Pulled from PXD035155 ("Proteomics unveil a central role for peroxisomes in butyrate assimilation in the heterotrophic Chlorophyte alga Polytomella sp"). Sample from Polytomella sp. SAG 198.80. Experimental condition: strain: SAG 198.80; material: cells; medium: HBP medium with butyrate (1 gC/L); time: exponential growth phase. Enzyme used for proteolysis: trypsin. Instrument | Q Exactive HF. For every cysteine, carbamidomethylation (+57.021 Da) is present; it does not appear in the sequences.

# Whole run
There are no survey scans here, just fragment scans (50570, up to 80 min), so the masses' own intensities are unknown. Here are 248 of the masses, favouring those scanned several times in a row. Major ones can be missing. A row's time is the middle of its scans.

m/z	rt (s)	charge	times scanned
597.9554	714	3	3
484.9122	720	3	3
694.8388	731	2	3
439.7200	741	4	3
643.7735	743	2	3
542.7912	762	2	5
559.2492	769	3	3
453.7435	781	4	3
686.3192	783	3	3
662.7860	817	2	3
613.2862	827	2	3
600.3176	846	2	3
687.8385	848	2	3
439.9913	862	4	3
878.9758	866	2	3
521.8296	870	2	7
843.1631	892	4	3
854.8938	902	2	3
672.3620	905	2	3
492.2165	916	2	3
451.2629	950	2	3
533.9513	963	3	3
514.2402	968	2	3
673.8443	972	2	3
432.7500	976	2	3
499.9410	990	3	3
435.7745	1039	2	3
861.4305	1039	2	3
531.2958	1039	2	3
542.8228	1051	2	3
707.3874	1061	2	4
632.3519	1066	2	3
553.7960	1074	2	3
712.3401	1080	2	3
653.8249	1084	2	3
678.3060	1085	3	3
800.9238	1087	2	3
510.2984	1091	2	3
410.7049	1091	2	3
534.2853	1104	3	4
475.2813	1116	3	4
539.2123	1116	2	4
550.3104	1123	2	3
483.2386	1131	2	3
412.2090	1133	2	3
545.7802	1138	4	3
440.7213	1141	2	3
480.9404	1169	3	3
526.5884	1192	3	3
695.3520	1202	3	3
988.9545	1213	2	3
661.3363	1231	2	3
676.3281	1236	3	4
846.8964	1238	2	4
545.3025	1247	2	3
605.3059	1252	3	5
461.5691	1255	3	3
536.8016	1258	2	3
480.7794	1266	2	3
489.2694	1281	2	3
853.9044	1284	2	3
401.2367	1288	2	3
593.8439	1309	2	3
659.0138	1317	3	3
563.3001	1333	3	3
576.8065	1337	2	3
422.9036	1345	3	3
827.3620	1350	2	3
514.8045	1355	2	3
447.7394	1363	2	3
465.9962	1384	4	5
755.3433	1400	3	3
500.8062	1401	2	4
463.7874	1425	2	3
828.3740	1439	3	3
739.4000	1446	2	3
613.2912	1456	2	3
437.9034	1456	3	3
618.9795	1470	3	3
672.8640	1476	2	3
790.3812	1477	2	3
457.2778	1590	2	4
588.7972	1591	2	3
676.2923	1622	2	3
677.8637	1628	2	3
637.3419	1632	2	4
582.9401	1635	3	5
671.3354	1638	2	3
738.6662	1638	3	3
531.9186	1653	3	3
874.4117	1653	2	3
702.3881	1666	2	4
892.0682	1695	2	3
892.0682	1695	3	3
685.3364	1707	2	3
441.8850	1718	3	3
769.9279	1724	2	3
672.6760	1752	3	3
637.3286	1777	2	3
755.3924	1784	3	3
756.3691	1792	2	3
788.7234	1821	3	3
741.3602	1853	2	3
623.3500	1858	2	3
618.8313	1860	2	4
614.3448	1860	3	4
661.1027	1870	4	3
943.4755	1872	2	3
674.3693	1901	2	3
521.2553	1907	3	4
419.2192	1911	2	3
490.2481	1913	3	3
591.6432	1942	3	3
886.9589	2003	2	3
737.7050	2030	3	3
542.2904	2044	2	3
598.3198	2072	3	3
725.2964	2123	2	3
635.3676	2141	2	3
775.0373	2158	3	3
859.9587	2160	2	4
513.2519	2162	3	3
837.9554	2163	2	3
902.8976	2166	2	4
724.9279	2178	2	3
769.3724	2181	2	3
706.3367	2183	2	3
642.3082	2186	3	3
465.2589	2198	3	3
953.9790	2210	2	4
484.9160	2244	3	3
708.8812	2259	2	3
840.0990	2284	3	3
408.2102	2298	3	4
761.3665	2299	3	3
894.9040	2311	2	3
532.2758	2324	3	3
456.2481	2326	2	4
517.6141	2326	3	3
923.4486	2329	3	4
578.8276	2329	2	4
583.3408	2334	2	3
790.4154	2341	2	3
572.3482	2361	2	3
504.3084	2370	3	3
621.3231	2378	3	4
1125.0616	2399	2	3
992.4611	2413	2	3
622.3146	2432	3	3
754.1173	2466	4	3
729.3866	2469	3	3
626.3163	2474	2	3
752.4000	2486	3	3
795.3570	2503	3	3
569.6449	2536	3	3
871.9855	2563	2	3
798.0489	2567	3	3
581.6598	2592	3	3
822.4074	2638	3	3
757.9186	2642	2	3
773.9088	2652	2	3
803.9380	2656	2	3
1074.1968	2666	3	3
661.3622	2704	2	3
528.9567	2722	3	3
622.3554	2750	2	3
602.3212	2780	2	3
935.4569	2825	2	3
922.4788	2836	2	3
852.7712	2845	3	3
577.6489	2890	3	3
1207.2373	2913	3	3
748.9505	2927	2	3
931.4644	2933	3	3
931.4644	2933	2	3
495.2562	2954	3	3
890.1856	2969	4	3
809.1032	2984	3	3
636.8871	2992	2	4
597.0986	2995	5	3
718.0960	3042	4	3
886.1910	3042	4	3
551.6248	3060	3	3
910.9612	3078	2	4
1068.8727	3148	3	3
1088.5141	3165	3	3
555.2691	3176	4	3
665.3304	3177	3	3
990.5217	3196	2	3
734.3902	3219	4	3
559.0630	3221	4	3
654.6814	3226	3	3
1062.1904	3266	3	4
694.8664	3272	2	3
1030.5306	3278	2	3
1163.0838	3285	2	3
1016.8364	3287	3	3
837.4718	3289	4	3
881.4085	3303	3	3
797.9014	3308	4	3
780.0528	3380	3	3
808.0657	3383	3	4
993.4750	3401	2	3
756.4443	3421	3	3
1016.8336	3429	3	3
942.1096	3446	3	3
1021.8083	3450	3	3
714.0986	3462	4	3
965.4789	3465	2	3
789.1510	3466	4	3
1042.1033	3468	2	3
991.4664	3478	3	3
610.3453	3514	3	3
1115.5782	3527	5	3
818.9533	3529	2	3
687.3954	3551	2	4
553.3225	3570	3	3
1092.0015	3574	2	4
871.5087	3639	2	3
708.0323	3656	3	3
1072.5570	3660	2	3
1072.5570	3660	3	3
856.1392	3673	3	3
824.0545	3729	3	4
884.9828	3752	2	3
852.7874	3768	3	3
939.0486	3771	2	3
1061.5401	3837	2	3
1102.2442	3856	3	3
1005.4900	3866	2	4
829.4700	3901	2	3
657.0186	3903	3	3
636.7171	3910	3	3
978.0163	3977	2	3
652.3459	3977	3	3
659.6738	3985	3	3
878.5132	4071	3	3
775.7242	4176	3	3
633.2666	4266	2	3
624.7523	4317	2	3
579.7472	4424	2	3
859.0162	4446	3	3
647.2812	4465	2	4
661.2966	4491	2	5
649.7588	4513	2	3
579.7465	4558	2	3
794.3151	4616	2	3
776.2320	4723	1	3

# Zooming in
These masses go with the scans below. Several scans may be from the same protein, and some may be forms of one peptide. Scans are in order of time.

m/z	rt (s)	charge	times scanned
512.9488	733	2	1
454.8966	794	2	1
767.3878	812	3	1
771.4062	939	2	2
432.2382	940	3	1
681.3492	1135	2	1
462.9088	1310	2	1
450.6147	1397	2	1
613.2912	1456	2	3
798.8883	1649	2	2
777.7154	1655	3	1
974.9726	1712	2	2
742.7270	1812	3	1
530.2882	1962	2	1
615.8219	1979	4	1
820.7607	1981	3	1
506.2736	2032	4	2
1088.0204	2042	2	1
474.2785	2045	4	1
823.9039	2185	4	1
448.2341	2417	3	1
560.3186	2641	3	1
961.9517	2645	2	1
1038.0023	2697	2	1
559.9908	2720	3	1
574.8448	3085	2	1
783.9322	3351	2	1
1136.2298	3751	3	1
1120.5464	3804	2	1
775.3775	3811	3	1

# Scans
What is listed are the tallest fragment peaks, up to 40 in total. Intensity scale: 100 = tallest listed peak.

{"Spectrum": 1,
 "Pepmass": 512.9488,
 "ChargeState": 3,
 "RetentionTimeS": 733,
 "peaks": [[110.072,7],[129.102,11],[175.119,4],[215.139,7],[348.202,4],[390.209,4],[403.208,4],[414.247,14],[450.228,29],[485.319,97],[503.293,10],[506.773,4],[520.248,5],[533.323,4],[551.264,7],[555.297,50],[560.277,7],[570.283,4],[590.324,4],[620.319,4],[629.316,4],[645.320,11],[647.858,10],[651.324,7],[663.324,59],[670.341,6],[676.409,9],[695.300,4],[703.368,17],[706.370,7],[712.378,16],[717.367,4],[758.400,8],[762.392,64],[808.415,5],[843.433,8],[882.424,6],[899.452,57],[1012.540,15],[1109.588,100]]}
Peptide: IEGKPLHVCLSQR 99%
Matched peaks: [(110.072, "imm H"), (175.119, "y1"), (215.139, "a2"), (348.202, "internal PLH"), (390.209, "y3"), (450.228, "y7^2"), (503.293, "y4"), (506.773, "y8^2"), (555.297, "y9^2"), (645.320, "y5-H2O"), (647.858, "y11^2"), (663.324, "y5"), (703.368, "y12-H2O^2"), (712.378, "y12^2"), (762.392, "y6"), (882.424, "y7-NH3"), (899.452, "y7"), (1012.540, "y8"), (1109.588, "y9")]

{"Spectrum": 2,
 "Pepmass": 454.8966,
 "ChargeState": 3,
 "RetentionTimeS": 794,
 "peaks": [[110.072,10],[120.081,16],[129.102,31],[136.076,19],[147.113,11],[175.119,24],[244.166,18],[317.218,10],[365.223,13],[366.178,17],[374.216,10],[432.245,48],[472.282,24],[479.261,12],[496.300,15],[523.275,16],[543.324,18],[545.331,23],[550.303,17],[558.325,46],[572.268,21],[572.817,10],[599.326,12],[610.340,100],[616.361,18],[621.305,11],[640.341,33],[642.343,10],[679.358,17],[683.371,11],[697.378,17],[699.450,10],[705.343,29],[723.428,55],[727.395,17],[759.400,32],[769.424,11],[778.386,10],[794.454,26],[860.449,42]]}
Peptide: TTSEAEQAIN(+0.98)GLK 90%
Matched peaks: [(129.102, "y1-H2O"), (147.113, "y1"), (317.218, "y3"), (432.245, "y4"), (545.331, "y5"), (616.361, "y6"), (727.395, "y7-NH3")]

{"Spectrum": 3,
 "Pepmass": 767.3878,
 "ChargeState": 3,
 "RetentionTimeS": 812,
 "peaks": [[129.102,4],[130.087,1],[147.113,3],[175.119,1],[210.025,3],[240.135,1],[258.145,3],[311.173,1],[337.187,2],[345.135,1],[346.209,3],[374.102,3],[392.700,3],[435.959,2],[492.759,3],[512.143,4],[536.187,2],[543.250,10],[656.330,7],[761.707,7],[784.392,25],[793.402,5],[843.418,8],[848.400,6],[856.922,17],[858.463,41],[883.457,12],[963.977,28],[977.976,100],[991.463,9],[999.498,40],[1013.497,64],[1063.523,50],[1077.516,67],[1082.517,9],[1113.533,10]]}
Peptide: AAREDLQVTEGEQRELEAQK 99%
Matched peaks: [(129.102, "y1-H2O"), (130.087, "y1-NH3"), (147.113, "y1"), (258.145, "y2-NH3"), (346.209, "y3"), (392.700, "b7^2"), (492.759, "b9^2"), (543.250, "b5"), (656.330, "b6"), (761.707, "precursor-NH3^3"), (784.392, "b7"), (848.400, "b15-NH3^2"), (856.922, "b15^2"), (883.457, "b8"), (977.976, "b17^2"), (1013.497, "b18^2"), (1077.516, "b19^2"), (1113.533, "b10")]

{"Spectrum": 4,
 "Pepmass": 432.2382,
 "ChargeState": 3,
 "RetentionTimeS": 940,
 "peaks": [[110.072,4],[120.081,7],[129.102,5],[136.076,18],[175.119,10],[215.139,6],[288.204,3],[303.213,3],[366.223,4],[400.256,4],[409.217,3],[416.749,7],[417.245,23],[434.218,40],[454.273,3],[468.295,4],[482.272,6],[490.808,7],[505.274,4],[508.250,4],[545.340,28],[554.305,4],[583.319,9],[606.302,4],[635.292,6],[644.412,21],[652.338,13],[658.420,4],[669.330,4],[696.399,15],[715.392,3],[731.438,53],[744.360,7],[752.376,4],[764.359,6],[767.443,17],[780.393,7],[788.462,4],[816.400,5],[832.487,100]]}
Peptide: YGEITSVKIER 99%
Matched peaks: [(136.076, "imm Y"), (175.119, "y1"), (215.139, "internal IT"), (366.223, "y6^2"), (416.749, "y7^2"), (417.245, "y3"), (545.340, "y4"), (644.412, "y5"), (731.438, "y6"), (832.487, "y7")]

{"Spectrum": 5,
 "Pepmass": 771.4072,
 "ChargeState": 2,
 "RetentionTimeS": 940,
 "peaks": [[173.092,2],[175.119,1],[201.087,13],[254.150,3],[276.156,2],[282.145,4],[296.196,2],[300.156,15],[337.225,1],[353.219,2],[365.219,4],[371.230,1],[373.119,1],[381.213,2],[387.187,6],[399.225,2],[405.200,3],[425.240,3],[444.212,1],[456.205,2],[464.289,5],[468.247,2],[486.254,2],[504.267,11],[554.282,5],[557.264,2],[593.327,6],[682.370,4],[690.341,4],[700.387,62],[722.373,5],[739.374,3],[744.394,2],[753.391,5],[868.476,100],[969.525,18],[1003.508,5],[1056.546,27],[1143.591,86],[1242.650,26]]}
Peptide: EAVVSSTPAPVVEEK 99%
Matched peaks: [(173.092, "a2"), (201.087, "b2"), (276.156, "y2"), (282.145, "b3-H2O"), (296.196, "internal PVV"), (300.156, "b3"), (365.219, "internal PAPV"), (371.230, "a4"), (381.213, "b4-H2O"), (387.187, "y3-H2O"), (399.225, "b4"), (405.200, "y3"), (425.240, "internal PVVE"), (464.289, "internal PAPVV"), (468.247, "b5-H2O"), (486.254, "b5"), (504.267, "y4"), (554.282, "internal PVVEE"), (593.327, "internal PAPVVE"), (682.370, "y6-H2O"), (700.387, "y6"), (868.476, "y8"), (969.525, "y9"), (1143.591, "y11"), (1242.650, "y12")]

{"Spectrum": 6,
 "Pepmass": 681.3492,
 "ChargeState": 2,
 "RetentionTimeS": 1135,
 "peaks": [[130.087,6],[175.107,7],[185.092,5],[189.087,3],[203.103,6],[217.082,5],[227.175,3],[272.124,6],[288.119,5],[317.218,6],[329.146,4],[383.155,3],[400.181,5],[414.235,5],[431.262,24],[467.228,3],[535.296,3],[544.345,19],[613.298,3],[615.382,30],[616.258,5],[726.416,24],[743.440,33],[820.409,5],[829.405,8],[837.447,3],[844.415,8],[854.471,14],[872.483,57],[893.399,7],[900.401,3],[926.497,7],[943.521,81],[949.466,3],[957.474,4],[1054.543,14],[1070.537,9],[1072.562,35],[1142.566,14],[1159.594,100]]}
Relative to scan 2, the neutral mass is about 0.98 Da lighter. Recurring here: scan 2's y3. Moved by the same mass: scan 2's y4 to 431.262, y5 to 544.345, y6 to 615.382.
Peptide: TTSEAEQAINGLK 99%
Matched peaks: [(130.087, "y1-NH3"), (175.107, "a2"), (185.092, "b2-H2O"), (189.087, "internal TS"), (203.103, "b2"), (217.082, "internal SE"), (272.124, "b3-H2O"), (288.119, "internal SEA"), (317.218, "y3"), (329.146, "internal AEQ"), (400.181, "internal AEQA"), (414.235, "y4-NH3"), (431.262, "y4"), (544.345, "y5"), (615.382, "y6"), (726.416, "y7-NH3"), (743.440, "y7"), (854.471, "y8-H2O"), (872.483, "y8"), (926.497, "y9-NH3"), (943.521, "y9"), (1054.543, "y10-H2O"), (1072.562, "y10"), (1142.566, "y11-NH3"), (1159.594, "y11")]

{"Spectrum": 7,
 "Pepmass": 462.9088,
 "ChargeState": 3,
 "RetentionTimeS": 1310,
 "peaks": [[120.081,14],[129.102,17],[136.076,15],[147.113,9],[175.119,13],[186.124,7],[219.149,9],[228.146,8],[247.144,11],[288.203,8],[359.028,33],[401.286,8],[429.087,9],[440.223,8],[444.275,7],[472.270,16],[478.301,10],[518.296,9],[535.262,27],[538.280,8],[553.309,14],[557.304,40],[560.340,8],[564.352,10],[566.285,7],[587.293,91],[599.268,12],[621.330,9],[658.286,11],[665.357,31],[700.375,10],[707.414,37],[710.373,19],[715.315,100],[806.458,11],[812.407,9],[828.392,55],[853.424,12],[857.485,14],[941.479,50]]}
Peptide: AQFVLLGSGHSDR 90%
Matched peaks: [(120.081, "imm F"), (175.119, "y1"), (658.286, "y6"), (715.315, "y7"), (828.392, "y8"), (941.479, "y9")]
Further peaks fit a co-eluting peptide: RAPFDMFDQKK [z=3] - y1 147.113, b2 228.146, b4 472.270, y4 518.296, b5 587.293, y5 665.357

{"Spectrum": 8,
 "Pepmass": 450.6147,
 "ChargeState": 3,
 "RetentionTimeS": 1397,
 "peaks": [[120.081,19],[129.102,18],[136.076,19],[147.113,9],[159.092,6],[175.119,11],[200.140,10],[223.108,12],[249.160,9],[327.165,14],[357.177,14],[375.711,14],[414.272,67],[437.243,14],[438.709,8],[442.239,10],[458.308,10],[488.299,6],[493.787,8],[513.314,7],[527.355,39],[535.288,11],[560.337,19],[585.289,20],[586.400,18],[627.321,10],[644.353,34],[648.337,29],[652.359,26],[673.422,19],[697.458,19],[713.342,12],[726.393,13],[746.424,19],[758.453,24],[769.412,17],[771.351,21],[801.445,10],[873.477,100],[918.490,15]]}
Peptide: AKMPKPAVLPVAK 80%
Matched peaks: [(129.102, "y1-H2O"), (147.113, "y1"), (200.140, "b2"), (414.272, "y4"), (527.355, "y5"), (697.458, "y7")]
Further peaks fit a co-eluting peptide: ISYIDGDKGILR [z=3] - y1 175.119, y4 458.308, y5 586.400, y7 758.453, y8 873.477

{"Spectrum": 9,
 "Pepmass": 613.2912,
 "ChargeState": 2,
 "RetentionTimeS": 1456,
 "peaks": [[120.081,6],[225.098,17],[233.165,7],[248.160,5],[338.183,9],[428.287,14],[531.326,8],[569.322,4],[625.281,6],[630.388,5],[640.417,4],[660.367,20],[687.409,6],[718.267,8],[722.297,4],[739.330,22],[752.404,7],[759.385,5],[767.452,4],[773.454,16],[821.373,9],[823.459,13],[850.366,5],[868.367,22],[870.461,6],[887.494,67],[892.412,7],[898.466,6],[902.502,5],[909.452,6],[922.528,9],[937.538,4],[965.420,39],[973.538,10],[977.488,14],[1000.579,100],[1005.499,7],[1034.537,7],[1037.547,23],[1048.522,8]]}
Peptide: FLPENFDDTK 99%
Matched peaks: [(120.081, "imm F"), (233.165, "a2"), (248.160, "y2"), (625.281, "y5"), (718.267, "internal PENFDD"), (722.297, "y6-NH3"), (739.330, "y6"), (868.367, "y7"), (965.420, "y8")]

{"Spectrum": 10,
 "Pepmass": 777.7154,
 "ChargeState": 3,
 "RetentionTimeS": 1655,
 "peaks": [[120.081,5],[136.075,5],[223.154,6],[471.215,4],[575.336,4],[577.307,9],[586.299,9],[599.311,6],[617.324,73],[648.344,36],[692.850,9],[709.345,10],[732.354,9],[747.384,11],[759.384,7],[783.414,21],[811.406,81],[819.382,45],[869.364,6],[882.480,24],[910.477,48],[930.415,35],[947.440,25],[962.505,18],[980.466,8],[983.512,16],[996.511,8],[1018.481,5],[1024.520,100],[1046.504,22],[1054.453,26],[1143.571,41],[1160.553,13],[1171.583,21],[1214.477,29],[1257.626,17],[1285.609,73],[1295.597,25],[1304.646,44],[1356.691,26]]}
Peptide: RSLGYAYVNFNVQSDPSSAQK 99%
Matched peaks: [(120.081, "imm F"), (136.075, "imm Y"), (471.215, "internal PSSAQ"), (577.307, "b5"), (586.299, "b10^2"), (599.311, "y6-H2O"), (617.324, "y6"), (648.344, "b6"), (692.850, "b12^2"), (732.354, "y7"), (783.414, "a7"), (811.406, "b7"), (819.382, "y8"), (882.480, "a8"), (910.477, "b8"), (930.415, "y9-NH3"), (947.440, "y9"), (1024.520, "b9"), (1046.504, "y10"), (1160.553, "y11"), (1171.583, "b10")]

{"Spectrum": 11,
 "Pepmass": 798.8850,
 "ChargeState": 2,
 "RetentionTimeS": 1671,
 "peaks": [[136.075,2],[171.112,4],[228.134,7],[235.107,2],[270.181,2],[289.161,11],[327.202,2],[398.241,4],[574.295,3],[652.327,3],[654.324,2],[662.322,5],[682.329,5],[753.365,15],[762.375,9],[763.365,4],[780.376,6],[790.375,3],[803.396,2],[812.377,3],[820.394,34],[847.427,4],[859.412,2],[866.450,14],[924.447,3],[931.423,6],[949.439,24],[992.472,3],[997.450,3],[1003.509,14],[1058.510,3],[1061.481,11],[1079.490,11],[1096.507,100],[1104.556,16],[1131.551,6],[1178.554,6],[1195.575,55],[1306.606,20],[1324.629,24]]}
Peptide: EYAQTHLACFLSR as its M+1 isotope 99%
Matched peaks: [(136.075, "imm Y"), (652.327, "y11^2"), (682.329, "y5"), (753.365, "y6"), (866.450, "y7"), (1003.509, "y8"), (1104.556, "y9")]

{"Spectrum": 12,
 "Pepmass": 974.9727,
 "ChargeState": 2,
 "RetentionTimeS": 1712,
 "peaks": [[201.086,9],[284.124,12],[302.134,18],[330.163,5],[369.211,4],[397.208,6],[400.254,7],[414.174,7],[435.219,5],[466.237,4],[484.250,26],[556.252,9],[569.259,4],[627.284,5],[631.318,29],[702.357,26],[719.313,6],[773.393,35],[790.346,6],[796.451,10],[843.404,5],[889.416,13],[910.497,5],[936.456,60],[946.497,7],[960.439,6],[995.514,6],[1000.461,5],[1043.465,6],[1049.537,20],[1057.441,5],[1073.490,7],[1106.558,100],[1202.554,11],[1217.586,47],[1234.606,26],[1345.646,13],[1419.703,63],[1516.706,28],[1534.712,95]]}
Peptide: AETIDGQQGLYAAFHEAK 99%
Matched peaks: [(201.086, "b2"), (284.124, "b3-H2O"), (302.134, "b3"), (330.163, "y3-NH3"), (397.208, "b4-H2O"), (414.174, "internal FHE"), (466.237, "y4-H2O"), (484.250, "y4"), (569.259, "b6-H2O"), (631.318, "y5"), (702.357, "y6"), (773.393, "y7"), (936.456, "y8"), (1049.537, "y9"), (1106.558, "y10"), (1217.586, "y11-NH3"), (1345.646, "y12-NH3"), (1419.703, "y13"), (1516.706, "y14-H2O"), (1534.712, "y14")]

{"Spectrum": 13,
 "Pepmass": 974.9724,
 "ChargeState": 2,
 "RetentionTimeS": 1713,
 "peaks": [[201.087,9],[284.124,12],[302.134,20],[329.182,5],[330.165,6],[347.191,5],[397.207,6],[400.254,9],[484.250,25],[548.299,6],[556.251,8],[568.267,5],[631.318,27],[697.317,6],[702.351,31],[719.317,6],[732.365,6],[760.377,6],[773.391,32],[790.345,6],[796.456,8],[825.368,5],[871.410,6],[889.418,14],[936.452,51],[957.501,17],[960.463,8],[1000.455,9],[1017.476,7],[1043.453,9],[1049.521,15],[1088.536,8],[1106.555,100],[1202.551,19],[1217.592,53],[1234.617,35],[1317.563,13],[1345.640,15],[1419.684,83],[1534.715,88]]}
The same precursor as scan 12 and at about the same time. Shared peaks include that scan's y5, y6, y7, y8, y9, y10, y13 and y14.
Peptide: AETIDGQQGLYAAFHEAK 99%
Matched peaks: [(201.087, "b2"), (284.124, "b3-H2O"), (302.134, "b3"), (329.182, "y3-H2O"), (330.165, "y3-NH3"), (347.191, "y3"), (397.207, "b4-H2O"), (484.250, "y4"), (631.318, "y5"), (697.317, "b7-H2O"), (702.351, "y6"), (773.391, "y7"), (825.368, "b8-H2O"), (936.452, "y8"), (1049.521, "y9"), (1088.536, "y10-H2O"), (1106.555, "y10"), (1217.592, "y11-NH3"), (1234.617, "y11"), (1345.640, "y12-NH3"), (1419.684, "y13"), (1534.715, "y14")]

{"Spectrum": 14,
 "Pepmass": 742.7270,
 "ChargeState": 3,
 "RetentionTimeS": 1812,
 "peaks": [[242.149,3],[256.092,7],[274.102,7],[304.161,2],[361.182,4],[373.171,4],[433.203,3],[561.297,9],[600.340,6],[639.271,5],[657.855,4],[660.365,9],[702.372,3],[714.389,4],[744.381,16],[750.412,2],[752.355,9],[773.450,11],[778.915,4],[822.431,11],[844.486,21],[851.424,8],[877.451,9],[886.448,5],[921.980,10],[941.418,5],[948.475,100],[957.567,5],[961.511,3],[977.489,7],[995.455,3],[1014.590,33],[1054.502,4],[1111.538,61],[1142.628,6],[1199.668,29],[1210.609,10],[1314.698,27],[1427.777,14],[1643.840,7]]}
Peptide: AALQAQSELDGQGLALVKEER 99%
Matched peaks: [(242.149, "internal LQ"), (304.161, "y2"), (433.203, "y3"), (561.297, "y4"), (600.340, "y11^2"), (657.855, "y12^2"), (660.365, "y5"), (714.389, "y13^2"), (773.450, "y6"), (778.915, "y14^2"), (822.431, "y15^2"), (844.486, "y7"), (877.451, "y16-H2O^2"), (921.980, "y17^2"), (957.567, "y8"), (977.489, "y18-NH3^2"), (1014.590, "y9"), (1199.668, "y11"), (1314.698, "y12"), (1427.777, "y13"), (1643.840, "y15")]

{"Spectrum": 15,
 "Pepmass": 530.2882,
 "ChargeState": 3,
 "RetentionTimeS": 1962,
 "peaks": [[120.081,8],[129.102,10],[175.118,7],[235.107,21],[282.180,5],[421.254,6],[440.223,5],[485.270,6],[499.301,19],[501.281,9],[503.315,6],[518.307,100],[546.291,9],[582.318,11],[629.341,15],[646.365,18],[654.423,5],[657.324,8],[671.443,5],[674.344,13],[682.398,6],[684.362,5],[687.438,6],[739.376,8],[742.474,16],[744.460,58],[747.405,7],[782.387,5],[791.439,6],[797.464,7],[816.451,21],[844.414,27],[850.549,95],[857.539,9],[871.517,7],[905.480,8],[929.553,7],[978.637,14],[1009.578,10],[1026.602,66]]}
Peptide: DFDGKPLAVQPFVR 99%
Matched peaks: [(120.081, "imm F"), (175.118, "y1"), (235.107, "a2"), (282.180, "internal PLA"), (421.254, "y3"), (501.281, "y4-NH3"), (518.307, "y4"), (629.341, "y5-NH3"), (646.365, "y5"), (844.414, "b8"), (929.553, "y8"), (1009.578, "y9-NH3"), (1026.602, "y9")]

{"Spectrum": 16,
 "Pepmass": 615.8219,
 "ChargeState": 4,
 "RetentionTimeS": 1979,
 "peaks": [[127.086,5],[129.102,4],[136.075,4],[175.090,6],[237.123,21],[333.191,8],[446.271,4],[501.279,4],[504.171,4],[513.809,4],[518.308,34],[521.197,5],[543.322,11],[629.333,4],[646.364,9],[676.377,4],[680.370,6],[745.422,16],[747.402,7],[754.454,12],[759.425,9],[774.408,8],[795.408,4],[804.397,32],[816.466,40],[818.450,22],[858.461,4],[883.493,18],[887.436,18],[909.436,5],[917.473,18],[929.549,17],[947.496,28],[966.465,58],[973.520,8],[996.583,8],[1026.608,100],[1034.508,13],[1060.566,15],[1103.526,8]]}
Compared with scan 15, the neutral mass is about 871.42 Da heavier. The peaks in common include scan 15's y4, y5, y8 and y9.
Peptide: AMEALNNKDFDGKPLAVQPFVR 90%
Matched peaks: [(175.090, "a2"), (501.279, "y4-NH3"), (513.809, "y9^2"), (518.308, "y4"), (629.333, "y5-NH3"), (646.364, "y5"), (745.422, "y6"), (816.466, "y7"), (929.549, "y8"), (1026.608, "y9")]

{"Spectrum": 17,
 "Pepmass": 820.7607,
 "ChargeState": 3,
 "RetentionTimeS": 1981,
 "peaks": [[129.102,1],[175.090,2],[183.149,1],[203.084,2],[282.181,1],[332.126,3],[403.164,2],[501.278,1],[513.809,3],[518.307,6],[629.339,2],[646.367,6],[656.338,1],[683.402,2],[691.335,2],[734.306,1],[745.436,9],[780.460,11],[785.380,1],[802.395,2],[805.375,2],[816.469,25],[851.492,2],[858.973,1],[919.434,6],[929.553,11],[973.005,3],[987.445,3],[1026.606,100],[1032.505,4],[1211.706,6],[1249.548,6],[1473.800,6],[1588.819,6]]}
Same neutral mass as scan 16, in a different charge state and at about the same time. Shared peaks include scan 16's y4, y5, y6, y7, y8, y9 and y9^2.
Peptide: AMEALNNKDFDGKPLAVQPFVR 99%
Matched peaks: [(175.090, "a2"), (203.084, "b2"), (282.181, "internal PLA"), (332.126, "b3"), (403.164, "b4"), (501.278, "y4-NH3"), (513.809, "y9^2"), (518.307, "y4"), (629.339, "y5-NH3"), (646.367, "y5"), (745.436, "y6"), (816.469, "y7"), (858.973, "y15^2"), (929.553, "y8"), (973.005, "y17^2"), (987.445, "b9"), (1026.606, "y9"), (1249.548, "b11"), (1473.800, "y13")]

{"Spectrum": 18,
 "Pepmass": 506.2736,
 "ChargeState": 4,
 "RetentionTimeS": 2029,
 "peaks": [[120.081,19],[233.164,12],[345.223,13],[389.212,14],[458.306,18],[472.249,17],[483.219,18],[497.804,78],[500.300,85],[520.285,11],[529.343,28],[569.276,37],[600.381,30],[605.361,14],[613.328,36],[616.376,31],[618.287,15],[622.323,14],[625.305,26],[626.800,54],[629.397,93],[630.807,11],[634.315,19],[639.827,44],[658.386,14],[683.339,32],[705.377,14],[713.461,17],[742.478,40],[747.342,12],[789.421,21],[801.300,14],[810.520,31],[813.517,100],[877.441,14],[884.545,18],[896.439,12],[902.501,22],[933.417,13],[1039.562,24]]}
Peptide: KQDQIIQEHLQQWLSK 90%
Matched peaks: [(483.219, "b4-NH3"), (520.285, "y8^2"), (613.328, "b5"), (639.827, "y10-H2O^2"), (705.377, "y11^2"), (789.421, "y6"), (902.501, "y7"), (1039.562, "y8")]

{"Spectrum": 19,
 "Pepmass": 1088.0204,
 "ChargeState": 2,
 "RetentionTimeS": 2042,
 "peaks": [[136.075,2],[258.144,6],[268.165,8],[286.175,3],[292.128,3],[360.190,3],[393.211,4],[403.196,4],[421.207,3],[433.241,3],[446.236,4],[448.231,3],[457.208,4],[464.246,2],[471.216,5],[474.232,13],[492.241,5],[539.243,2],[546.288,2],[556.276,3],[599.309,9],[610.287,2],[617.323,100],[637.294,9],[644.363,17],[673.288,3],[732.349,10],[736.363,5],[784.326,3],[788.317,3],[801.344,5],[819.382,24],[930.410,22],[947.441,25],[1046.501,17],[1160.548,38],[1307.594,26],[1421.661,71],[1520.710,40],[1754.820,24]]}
Relative to scan 10, this peptide measures about 156.10 Da lighter. The peaks in common include scan 10's y6, y7, y8, y9, y10 and y11. Shifted by that mass: that scan's b5 to 421.207 (b4 here), b6 to 492.241 (b5 here).
Peptide: SLGYAYVNFNVQSDPSSAQK 99%
Matched peaks: [(136.075, "imm Y"), (258.144, "b3"), (292.128, "internal GYA"), (393.211, "a4"), (403.196, "b4-H2O"), (421.207, "b4"), (433.241, "y4"), (464.246, "a5"), (471.216, "internal PSSAQ"), (474.232, "b5-H2O"), (492.241, "b5"), (599.309, "y6-H2O"), (617.323, "y6"), (637.294, "b6-H2O"), (732.349, "y7"), (736.363, "b7-H2O"), (819.382, "y8"), (930.410, "y9-NH3"), (947.441, "y9"), (1046.501, "y10"), (1160.548, "y11"), (1421.661, "y13"), (1754.820, "y16")]

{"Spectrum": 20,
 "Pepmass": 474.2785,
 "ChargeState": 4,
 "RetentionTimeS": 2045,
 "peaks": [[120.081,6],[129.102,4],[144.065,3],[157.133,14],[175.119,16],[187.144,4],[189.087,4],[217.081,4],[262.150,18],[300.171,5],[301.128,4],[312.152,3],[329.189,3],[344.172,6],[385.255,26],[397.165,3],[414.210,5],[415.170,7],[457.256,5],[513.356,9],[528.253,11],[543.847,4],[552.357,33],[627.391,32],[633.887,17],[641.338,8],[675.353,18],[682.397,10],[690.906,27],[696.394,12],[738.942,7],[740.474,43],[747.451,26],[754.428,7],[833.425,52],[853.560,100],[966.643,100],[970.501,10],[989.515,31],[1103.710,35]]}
Peptide: ALDTLNYHLLLNKPIR 99%
Matched peaks: [(157.133, "a2"), (175.119, "y1"), (189.087, "internal DT-CO"), (217.081, "internal DT"), (301.128, "internal YH"), (385.255, "y3"), (414.210, "internal YHL"), (415.170, "internal NYH"), (513.356, "y4"), (528.253, "internal LNYH"), (543.847, "y9-NH3^2"), (552.357, "y9^2"), (627.391, "y5"), (633.887, "y10^2"), (682.397, "y11-NH3^2"), (690.906, "y11^2"), (738.942, "y12-NH3^2"), (740.474, "y6"), (747.451, "y12^2"), (853.560, "y7"), (966.643, "y8"), (1103.710, "y9")]

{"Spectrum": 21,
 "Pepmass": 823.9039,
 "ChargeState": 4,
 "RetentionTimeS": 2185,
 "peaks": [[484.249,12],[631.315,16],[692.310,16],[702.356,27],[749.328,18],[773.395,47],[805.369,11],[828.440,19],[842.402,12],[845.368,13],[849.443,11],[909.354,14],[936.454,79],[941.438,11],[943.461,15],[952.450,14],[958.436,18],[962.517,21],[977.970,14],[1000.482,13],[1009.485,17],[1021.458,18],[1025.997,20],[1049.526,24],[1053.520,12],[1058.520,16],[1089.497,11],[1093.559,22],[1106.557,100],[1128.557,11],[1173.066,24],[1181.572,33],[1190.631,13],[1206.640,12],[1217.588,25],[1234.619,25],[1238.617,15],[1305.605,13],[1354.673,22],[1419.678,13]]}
Relative to scan 12, this peptide measures about 1343.66 Da heavier. Shared peaks include scan 12's y4, y5, y6, y7, y8, y9, y10 and y13.
Peptide: TTSEAEQAIN(+0.98)GLKAETIDGQQGLYAAFHEAK 85%
Matched peaks: [(484.249, "y4"), (631.315, "y5"), (702.356, "y6"), (773.395, "y7"), (849.443, "y24^3"), (936.454, "y8"), (1021.458, "b20-NH3^2"), (1049.526, "y9"), (1106.557, "y10"), (1173.066, "y22-NH3^2"), (1181.572, "y22^2"), (1217.588, "y11-NH3"), (1234.619, "y11"), (1419.678, "y13")]

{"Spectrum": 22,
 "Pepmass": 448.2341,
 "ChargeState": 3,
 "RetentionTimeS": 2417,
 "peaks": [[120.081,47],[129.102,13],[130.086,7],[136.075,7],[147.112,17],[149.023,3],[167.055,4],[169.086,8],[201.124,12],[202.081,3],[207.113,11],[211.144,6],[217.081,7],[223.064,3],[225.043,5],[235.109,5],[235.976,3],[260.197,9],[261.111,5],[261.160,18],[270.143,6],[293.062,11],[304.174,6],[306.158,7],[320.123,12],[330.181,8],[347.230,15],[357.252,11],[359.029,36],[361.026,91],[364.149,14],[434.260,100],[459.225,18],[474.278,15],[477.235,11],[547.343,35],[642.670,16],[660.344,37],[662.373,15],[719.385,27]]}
Peptide: IFSEFGDISSLK 99%
Matched peaks: [(120.081, "imm F"), (129.102, "y1-H2O"), (130.086, "y1-NH3"), (147.112, "y1"), (201.124, "internal IS"), (207.113, "internal FS-CO"), (217.081, "internal SE"), (235.109, "internal FS"), (260.197, "y2"), (261.160, "b2"), (320.123, "internal FGD"), (330.181, "b3-H2O"), (347.230, "y3"), (364.149, "internal FSE"), (434.260, "y4"), (459.225, "b4-H2O"), (477.235, "b4"), (547.343, "y5"), (662.373, "y6"), (719.385, "y7")]

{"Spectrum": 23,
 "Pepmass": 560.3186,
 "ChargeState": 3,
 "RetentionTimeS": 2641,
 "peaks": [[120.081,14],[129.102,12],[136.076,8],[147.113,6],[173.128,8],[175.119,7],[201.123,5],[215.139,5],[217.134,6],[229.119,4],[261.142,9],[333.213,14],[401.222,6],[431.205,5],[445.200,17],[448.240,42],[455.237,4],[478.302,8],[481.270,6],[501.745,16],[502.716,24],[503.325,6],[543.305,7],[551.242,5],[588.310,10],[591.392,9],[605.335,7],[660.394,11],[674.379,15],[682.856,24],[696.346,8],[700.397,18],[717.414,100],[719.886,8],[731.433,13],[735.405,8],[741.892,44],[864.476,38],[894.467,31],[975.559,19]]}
Peptide: LKELFSPFGVIN(+0.98)SVK 99%
Matched peaks: [(120.081, "imm F"), (129.102, "y1-H2O"), (147.113, "y1"), (201.123, "internal IN(+0.98)-CO"), (229.119, "internal IN(+0.98)"), (333.213, "y3"), (448.240, "y4"), (481.270, "y9^2"), (660.394, "y6"), (700.397, "b6-H2O"), (717.414, "y7"), (864.476, "y8")]

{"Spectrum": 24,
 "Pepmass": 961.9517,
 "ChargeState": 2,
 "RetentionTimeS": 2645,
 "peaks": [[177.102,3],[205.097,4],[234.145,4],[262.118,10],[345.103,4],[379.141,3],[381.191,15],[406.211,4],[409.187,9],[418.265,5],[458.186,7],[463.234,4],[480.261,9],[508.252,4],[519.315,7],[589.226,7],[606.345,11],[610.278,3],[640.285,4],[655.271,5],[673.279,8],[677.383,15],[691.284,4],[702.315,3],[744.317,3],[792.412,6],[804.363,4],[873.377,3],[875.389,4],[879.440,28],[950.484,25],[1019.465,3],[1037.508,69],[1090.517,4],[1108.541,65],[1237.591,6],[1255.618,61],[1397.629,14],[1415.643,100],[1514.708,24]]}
Peptide: GFGFVCFASASDASTAISK 99%
Matched peaks: [(177.102, "a2"), (205.097, "b2"), (234.145, "y2"), (262.118, "b3"), (379.141, "internal CFA"), (381.191, "a4"), (409.187, "b4"), (418.265, "y4"), (480.261, "a5"), (508.252, "b5"), (519.315, "y5"), (606.345, "y6"), (677.383, "y7"), (792.412, "y8"), (879.440, "y9"), (950.484, "y10"), (1037.508, "y11"), (1108.541, "y12"), (1255.618, "y13"), (1397.629, "y14-H2O"), (1415.643, "y14"), (1514.708, "y15")]

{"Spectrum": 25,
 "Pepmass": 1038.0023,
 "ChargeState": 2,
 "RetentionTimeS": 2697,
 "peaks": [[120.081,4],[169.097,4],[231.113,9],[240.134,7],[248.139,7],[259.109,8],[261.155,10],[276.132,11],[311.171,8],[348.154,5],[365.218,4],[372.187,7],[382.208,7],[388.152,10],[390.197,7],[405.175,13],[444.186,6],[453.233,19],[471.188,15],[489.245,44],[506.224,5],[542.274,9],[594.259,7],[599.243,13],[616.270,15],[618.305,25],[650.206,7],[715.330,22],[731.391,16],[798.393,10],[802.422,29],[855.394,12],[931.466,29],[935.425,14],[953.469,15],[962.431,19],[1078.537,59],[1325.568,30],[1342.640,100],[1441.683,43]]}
Peptide: QFETQVTYFEALEVENK 99%
Matched peaks: [(120.081, "imm F"), (248.139, "a2"), (259.109, "b2-NH3"), (261.155, "y2"), (276.132, "b2"), (348.154, "internal FEA"), (372.187, "y3-H2O"), (388.152, "b3-NH3"), (390.197, "y3"), (405.175, "b3"), (506.224, "b4"), (616.270, "b5-H2O"), (618.305, "y5"), (715.330, "b6-H2O"), (731.391, "y6"), (802.422, "y7"), (931.466, "y8"), (1078.537, "y9"), (1342.640, "y11")]

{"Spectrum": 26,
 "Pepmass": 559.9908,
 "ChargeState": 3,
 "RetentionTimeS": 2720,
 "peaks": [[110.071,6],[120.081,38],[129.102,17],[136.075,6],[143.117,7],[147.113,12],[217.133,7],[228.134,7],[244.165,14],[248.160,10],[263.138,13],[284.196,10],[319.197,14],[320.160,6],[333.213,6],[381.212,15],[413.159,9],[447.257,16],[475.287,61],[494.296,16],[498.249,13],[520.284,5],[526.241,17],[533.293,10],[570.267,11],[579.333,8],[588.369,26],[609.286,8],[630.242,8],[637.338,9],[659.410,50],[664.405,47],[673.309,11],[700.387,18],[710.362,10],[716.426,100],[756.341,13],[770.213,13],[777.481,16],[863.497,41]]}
Against scan 23, this peptide measures about 0.98 Da lighter. Shared peaks include that scan's y1 and y3. Shifted by that mass: scan 23's y4 to 447.257, y6 to 659.410, y7 to 716.426, y8 to 863.497.
Peptide: LKELFSPFGVINSVK 90%
Matched peaks: [(120.081, "imm F"), (129.102, "y1-H2O"), (147.113, "y1"), (333.213, "y3"), (447.257, "y4"), (659.410, "y6"), (716.426, "y7"), (863.497, "y8")]
Further peaks fit a co-eluting peptide: AHM(+15.99)GIFTELGILYAK [z=3] - y3 381.212, b4 413.159, y4 494.296, b5 526.241, y6 664.405, b6 673.309, y7 777.481

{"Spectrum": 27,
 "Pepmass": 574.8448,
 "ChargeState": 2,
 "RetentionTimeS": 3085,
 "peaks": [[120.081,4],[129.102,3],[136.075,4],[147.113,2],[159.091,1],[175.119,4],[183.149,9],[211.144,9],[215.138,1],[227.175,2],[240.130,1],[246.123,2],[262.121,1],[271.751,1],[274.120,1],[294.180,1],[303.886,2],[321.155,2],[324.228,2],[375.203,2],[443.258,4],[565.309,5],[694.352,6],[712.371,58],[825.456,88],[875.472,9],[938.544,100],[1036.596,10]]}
Peptide: none found

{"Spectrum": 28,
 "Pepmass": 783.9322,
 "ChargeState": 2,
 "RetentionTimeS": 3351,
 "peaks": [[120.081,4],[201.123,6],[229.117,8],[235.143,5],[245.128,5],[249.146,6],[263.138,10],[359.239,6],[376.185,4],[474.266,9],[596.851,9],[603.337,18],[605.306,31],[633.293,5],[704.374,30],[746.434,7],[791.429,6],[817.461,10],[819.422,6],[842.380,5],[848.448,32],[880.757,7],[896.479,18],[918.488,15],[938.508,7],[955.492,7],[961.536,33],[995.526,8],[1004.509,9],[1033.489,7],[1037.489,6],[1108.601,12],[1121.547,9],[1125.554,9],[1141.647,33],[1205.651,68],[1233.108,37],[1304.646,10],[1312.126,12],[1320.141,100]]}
Peptide: YVVPFIGGIVEM(+15.99)VK 90%
Matched peaks: [(120.081, "imm F"), (235.143, "a2"), (245.128, "b2-H2O"), (263.138, "b2"), (376.185, "y3-NH3"), (603.337, "y11^2"), (791.429, "y7"), (848.448, "y8"), (961.536, "y9"), (1108.601, "y10"), (1205.651, "y11")]

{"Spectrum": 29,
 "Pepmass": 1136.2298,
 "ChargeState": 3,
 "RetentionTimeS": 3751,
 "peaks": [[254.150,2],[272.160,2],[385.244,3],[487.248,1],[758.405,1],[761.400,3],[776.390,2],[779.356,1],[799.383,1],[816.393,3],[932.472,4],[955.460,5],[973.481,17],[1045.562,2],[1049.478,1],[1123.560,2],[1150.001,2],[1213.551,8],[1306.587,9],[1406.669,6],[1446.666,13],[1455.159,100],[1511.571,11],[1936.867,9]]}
Peptide: GTLLIPSLWGASLQGYENAAEFDPDRFGPER 90%
Matched peaks: [(254.150, "b3-H2O"), (272.160, "b3"), (385.244, "b4"), (487.248, "y8^2"), (761.400, "y6"), (955.460, "y8-H2O"), (973.481, "y8"), (1049.478, "y18^2"), (1213.551, "y22^2"), (1306.587, "y23^2"), (1406.669, "y25^2"), (1446.666, "y26-NH3^2"), (1455.159, "y26^2")]

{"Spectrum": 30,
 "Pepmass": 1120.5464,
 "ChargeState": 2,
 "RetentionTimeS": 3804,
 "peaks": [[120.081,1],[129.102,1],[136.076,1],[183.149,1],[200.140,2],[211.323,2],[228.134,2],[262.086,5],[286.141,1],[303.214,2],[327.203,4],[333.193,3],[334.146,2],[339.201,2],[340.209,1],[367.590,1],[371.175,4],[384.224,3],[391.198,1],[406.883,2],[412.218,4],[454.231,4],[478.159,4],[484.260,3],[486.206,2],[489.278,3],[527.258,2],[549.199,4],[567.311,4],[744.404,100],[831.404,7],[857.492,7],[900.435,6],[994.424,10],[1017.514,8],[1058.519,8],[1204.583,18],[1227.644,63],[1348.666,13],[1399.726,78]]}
Peptide: NM(+15.99)TDAFLGFPLCIPGTGVWK 90%
Matched peaks: [(120.081, "imm F"), (129.102, "y1-H2O"), (262.086, "b2"), (333.193, "y2"), (371.175, "internal PLC"), (412.218, "internal PGTGV"), (478.159, "b4"), (484.260, "internal PLCI"), (489.278, "y4"), (549.199, "b5"), (744.404, "y7"), (857.492, "y8"), (1017.514, "y9"), (1227.644, "y11")]

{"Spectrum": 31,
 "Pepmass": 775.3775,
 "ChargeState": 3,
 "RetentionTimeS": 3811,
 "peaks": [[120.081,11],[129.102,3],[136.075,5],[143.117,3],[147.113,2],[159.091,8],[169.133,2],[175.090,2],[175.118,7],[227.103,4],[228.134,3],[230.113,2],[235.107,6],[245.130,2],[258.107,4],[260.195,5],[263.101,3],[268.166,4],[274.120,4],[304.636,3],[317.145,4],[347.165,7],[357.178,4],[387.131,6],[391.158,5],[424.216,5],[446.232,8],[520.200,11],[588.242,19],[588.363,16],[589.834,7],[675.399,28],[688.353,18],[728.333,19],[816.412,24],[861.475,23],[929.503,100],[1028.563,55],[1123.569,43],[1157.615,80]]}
Peptide: MAAGQEPECLLDFWSTQVLK as its M+1 isotope 90%
Matched peaks: [(120.081, "imm F"), (129.102, "y1-H2O"), (147.113, "y1"), (159.091, "imm W"), (175.090, "a2"), (260.195, "y2"), (274.120, "b3"), (317.145, "internal STQ"), (387.131, "internal PEC"), (588.242, "b6"), (588.363, "y5"), (675.399, "y6"), (861.475, "y7"), (1123.569, "y9")]

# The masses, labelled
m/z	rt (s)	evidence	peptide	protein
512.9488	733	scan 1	IEGKPLHVCLSQR	Polyadenylate-binding protein (A0A7S0UN68)
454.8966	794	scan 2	TTSEAEQAIN(+0.98)GLK	Polyadenylate-binding protein (A0A7S0UN68)
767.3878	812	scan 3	AAREDLQVTEGEQRELEAQK	Uncharacterized protein (A0A7S0YCV1)
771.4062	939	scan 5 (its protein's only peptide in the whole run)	EAVVSSTPAPVVEEK	Uncharacterized protein (A0A7S0UQL8) (rests on one peptide)
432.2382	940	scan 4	YGEITSVKIER	Polyadenylate-binding protein (A0A7S0UN68)
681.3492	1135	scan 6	TTSEAEQAINGLK	Polyadenylate-binding protein (A0A7S0UN68)
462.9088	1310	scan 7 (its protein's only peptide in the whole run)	AQFVLLGSGHSDR	starch synthase (A0A7S0UW66) (rests on one peptide)
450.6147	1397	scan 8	AKMPKPAVLPVAK (uncertain)	Uncharacterized protein (A0A7S0YCV1), if the peptide is right
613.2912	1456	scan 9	FLPENFDDTK	Polyadenylate-binding protein (A0A7S0UN68)
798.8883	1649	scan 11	EYAQTHLACFLSR as its M+1 isotope	C-22 sterol desaturase (A0A7S0V0I1)
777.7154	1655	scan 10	RSLGYAYVNFNVQSDPSSAQK	Polyadenylate-binding protein (A0A7S0UN68)
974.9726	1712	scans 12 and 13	AETIDGQQGLYAAFHEAK	Polyadenylate-binding protein (A0A7S0UN68)
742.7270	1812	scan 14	AALQAQSELDGQGLALVKEER	Uncharacterized protein (A0A7S0YCV1)
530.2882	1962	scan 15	DFDGKPLAVQPFVR	Polyadenylate-binding protein (A0A7S0UN68)
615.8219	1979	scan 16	AMEALNNKDFDGKPLAVQPFVR	Polyadenylate-binding protein (A0A7S0UN68)
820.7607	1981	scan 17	AMEALNNKDFDGKPLAVQPFVR	Polyadenylate-binding protein (A0A7S0UN68)
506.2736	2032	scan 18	KQDQIIQEHLQQWLSK	C-22 sterol desaturase (A0A7S0V0I1)
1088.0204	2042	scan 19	SLGYAYVNFNVQSDPSSAQK	Polyadenylate-binding protein (A0A7S0UN68)
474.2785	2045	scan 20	ALDTLNYHLLLNKPIR	Polyadenylate-binding protein (A0A7S0UN68)
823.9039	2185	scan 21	TTSEAEQAIN(+0.98)GLKAETIDGQQGLYAAFHEAK	Polyadenylate-binding protein (A0A7S0UN68)
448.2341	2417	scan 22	IFSEFGDISSLK	Polyadenylate-binding protein (A0A7S0UN68)
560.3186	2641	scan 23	LKELFSPFGVIN(+0.98)SVK	Polyadenylate-binding protein (A0A7S0UN68)
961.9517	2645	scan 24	GFGFVCFASASDASTAISK	Polyadenylate-binding protein (A0A7S0UN68)
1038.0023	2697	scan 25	QFETQVTYFEALEVENK	Uncharacterized protein (A0A7S0YCV1)
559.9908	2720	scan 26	LKELFSPFGVINSVK	Polyadenylate-binding protein (A0A7S0UN68)
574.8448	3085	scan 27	unlabelled	-
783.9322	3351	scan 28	YVVPFIGGIVEM(+15.99)VK	C-22 sterol desaturase (A0A7S0V0I1)
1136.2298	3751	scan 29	GTLLIPSLWGASLQGYENAAEFDPDRFGPER	C-22 sterol desaturase (A0A7S0V0I1)
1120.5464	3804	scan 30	NM(+15.99)TDAFLGFPLCIPGTGVWK	C-22 sterol desaturase (A0A7S0V0I1)
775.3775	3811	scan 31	MAAGQEPECLLDFWSTQVLK as its M+1 isotope	C-22 sterol desaturase (A0A7S0V0I1)

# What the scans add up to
- Scans 1, 2, 4, 6, 9, 10, 12, 13, 15, 16, 17, 19, 20, 21, 22, 23, 24 and 26: 14 peptides of Polyadenylate-binding protein (PPAR00522_LOCUS1012, A0A7S0UN68, Polytomella parva). These scans cover residues 77-113, 148-159, 185-206, 240-250, 266-296, 327-351, 362-380 and 386-398 of its 646 residues.
- Scans 3, 14 and 25: 3 peptides of Uncharacterized protein (PPAR00522_LOCUS5921, A0A7S0YCV1, Polytomella parva). These scans cover residues 195-232 and 248-267 of its 724 residues. Scan 8 may belong here too.
- Scans 11, 18, 28, 29, 30 and 31: 6 peptides of C-22 sterol desaturase (PPAR00522_LOCUS12747, A0A7S0V0I1, Polytomella parva). These scans cover residues 73-86, 181-196, 238-257, 280-299, 418-448 and 472-484 of its 528 residues.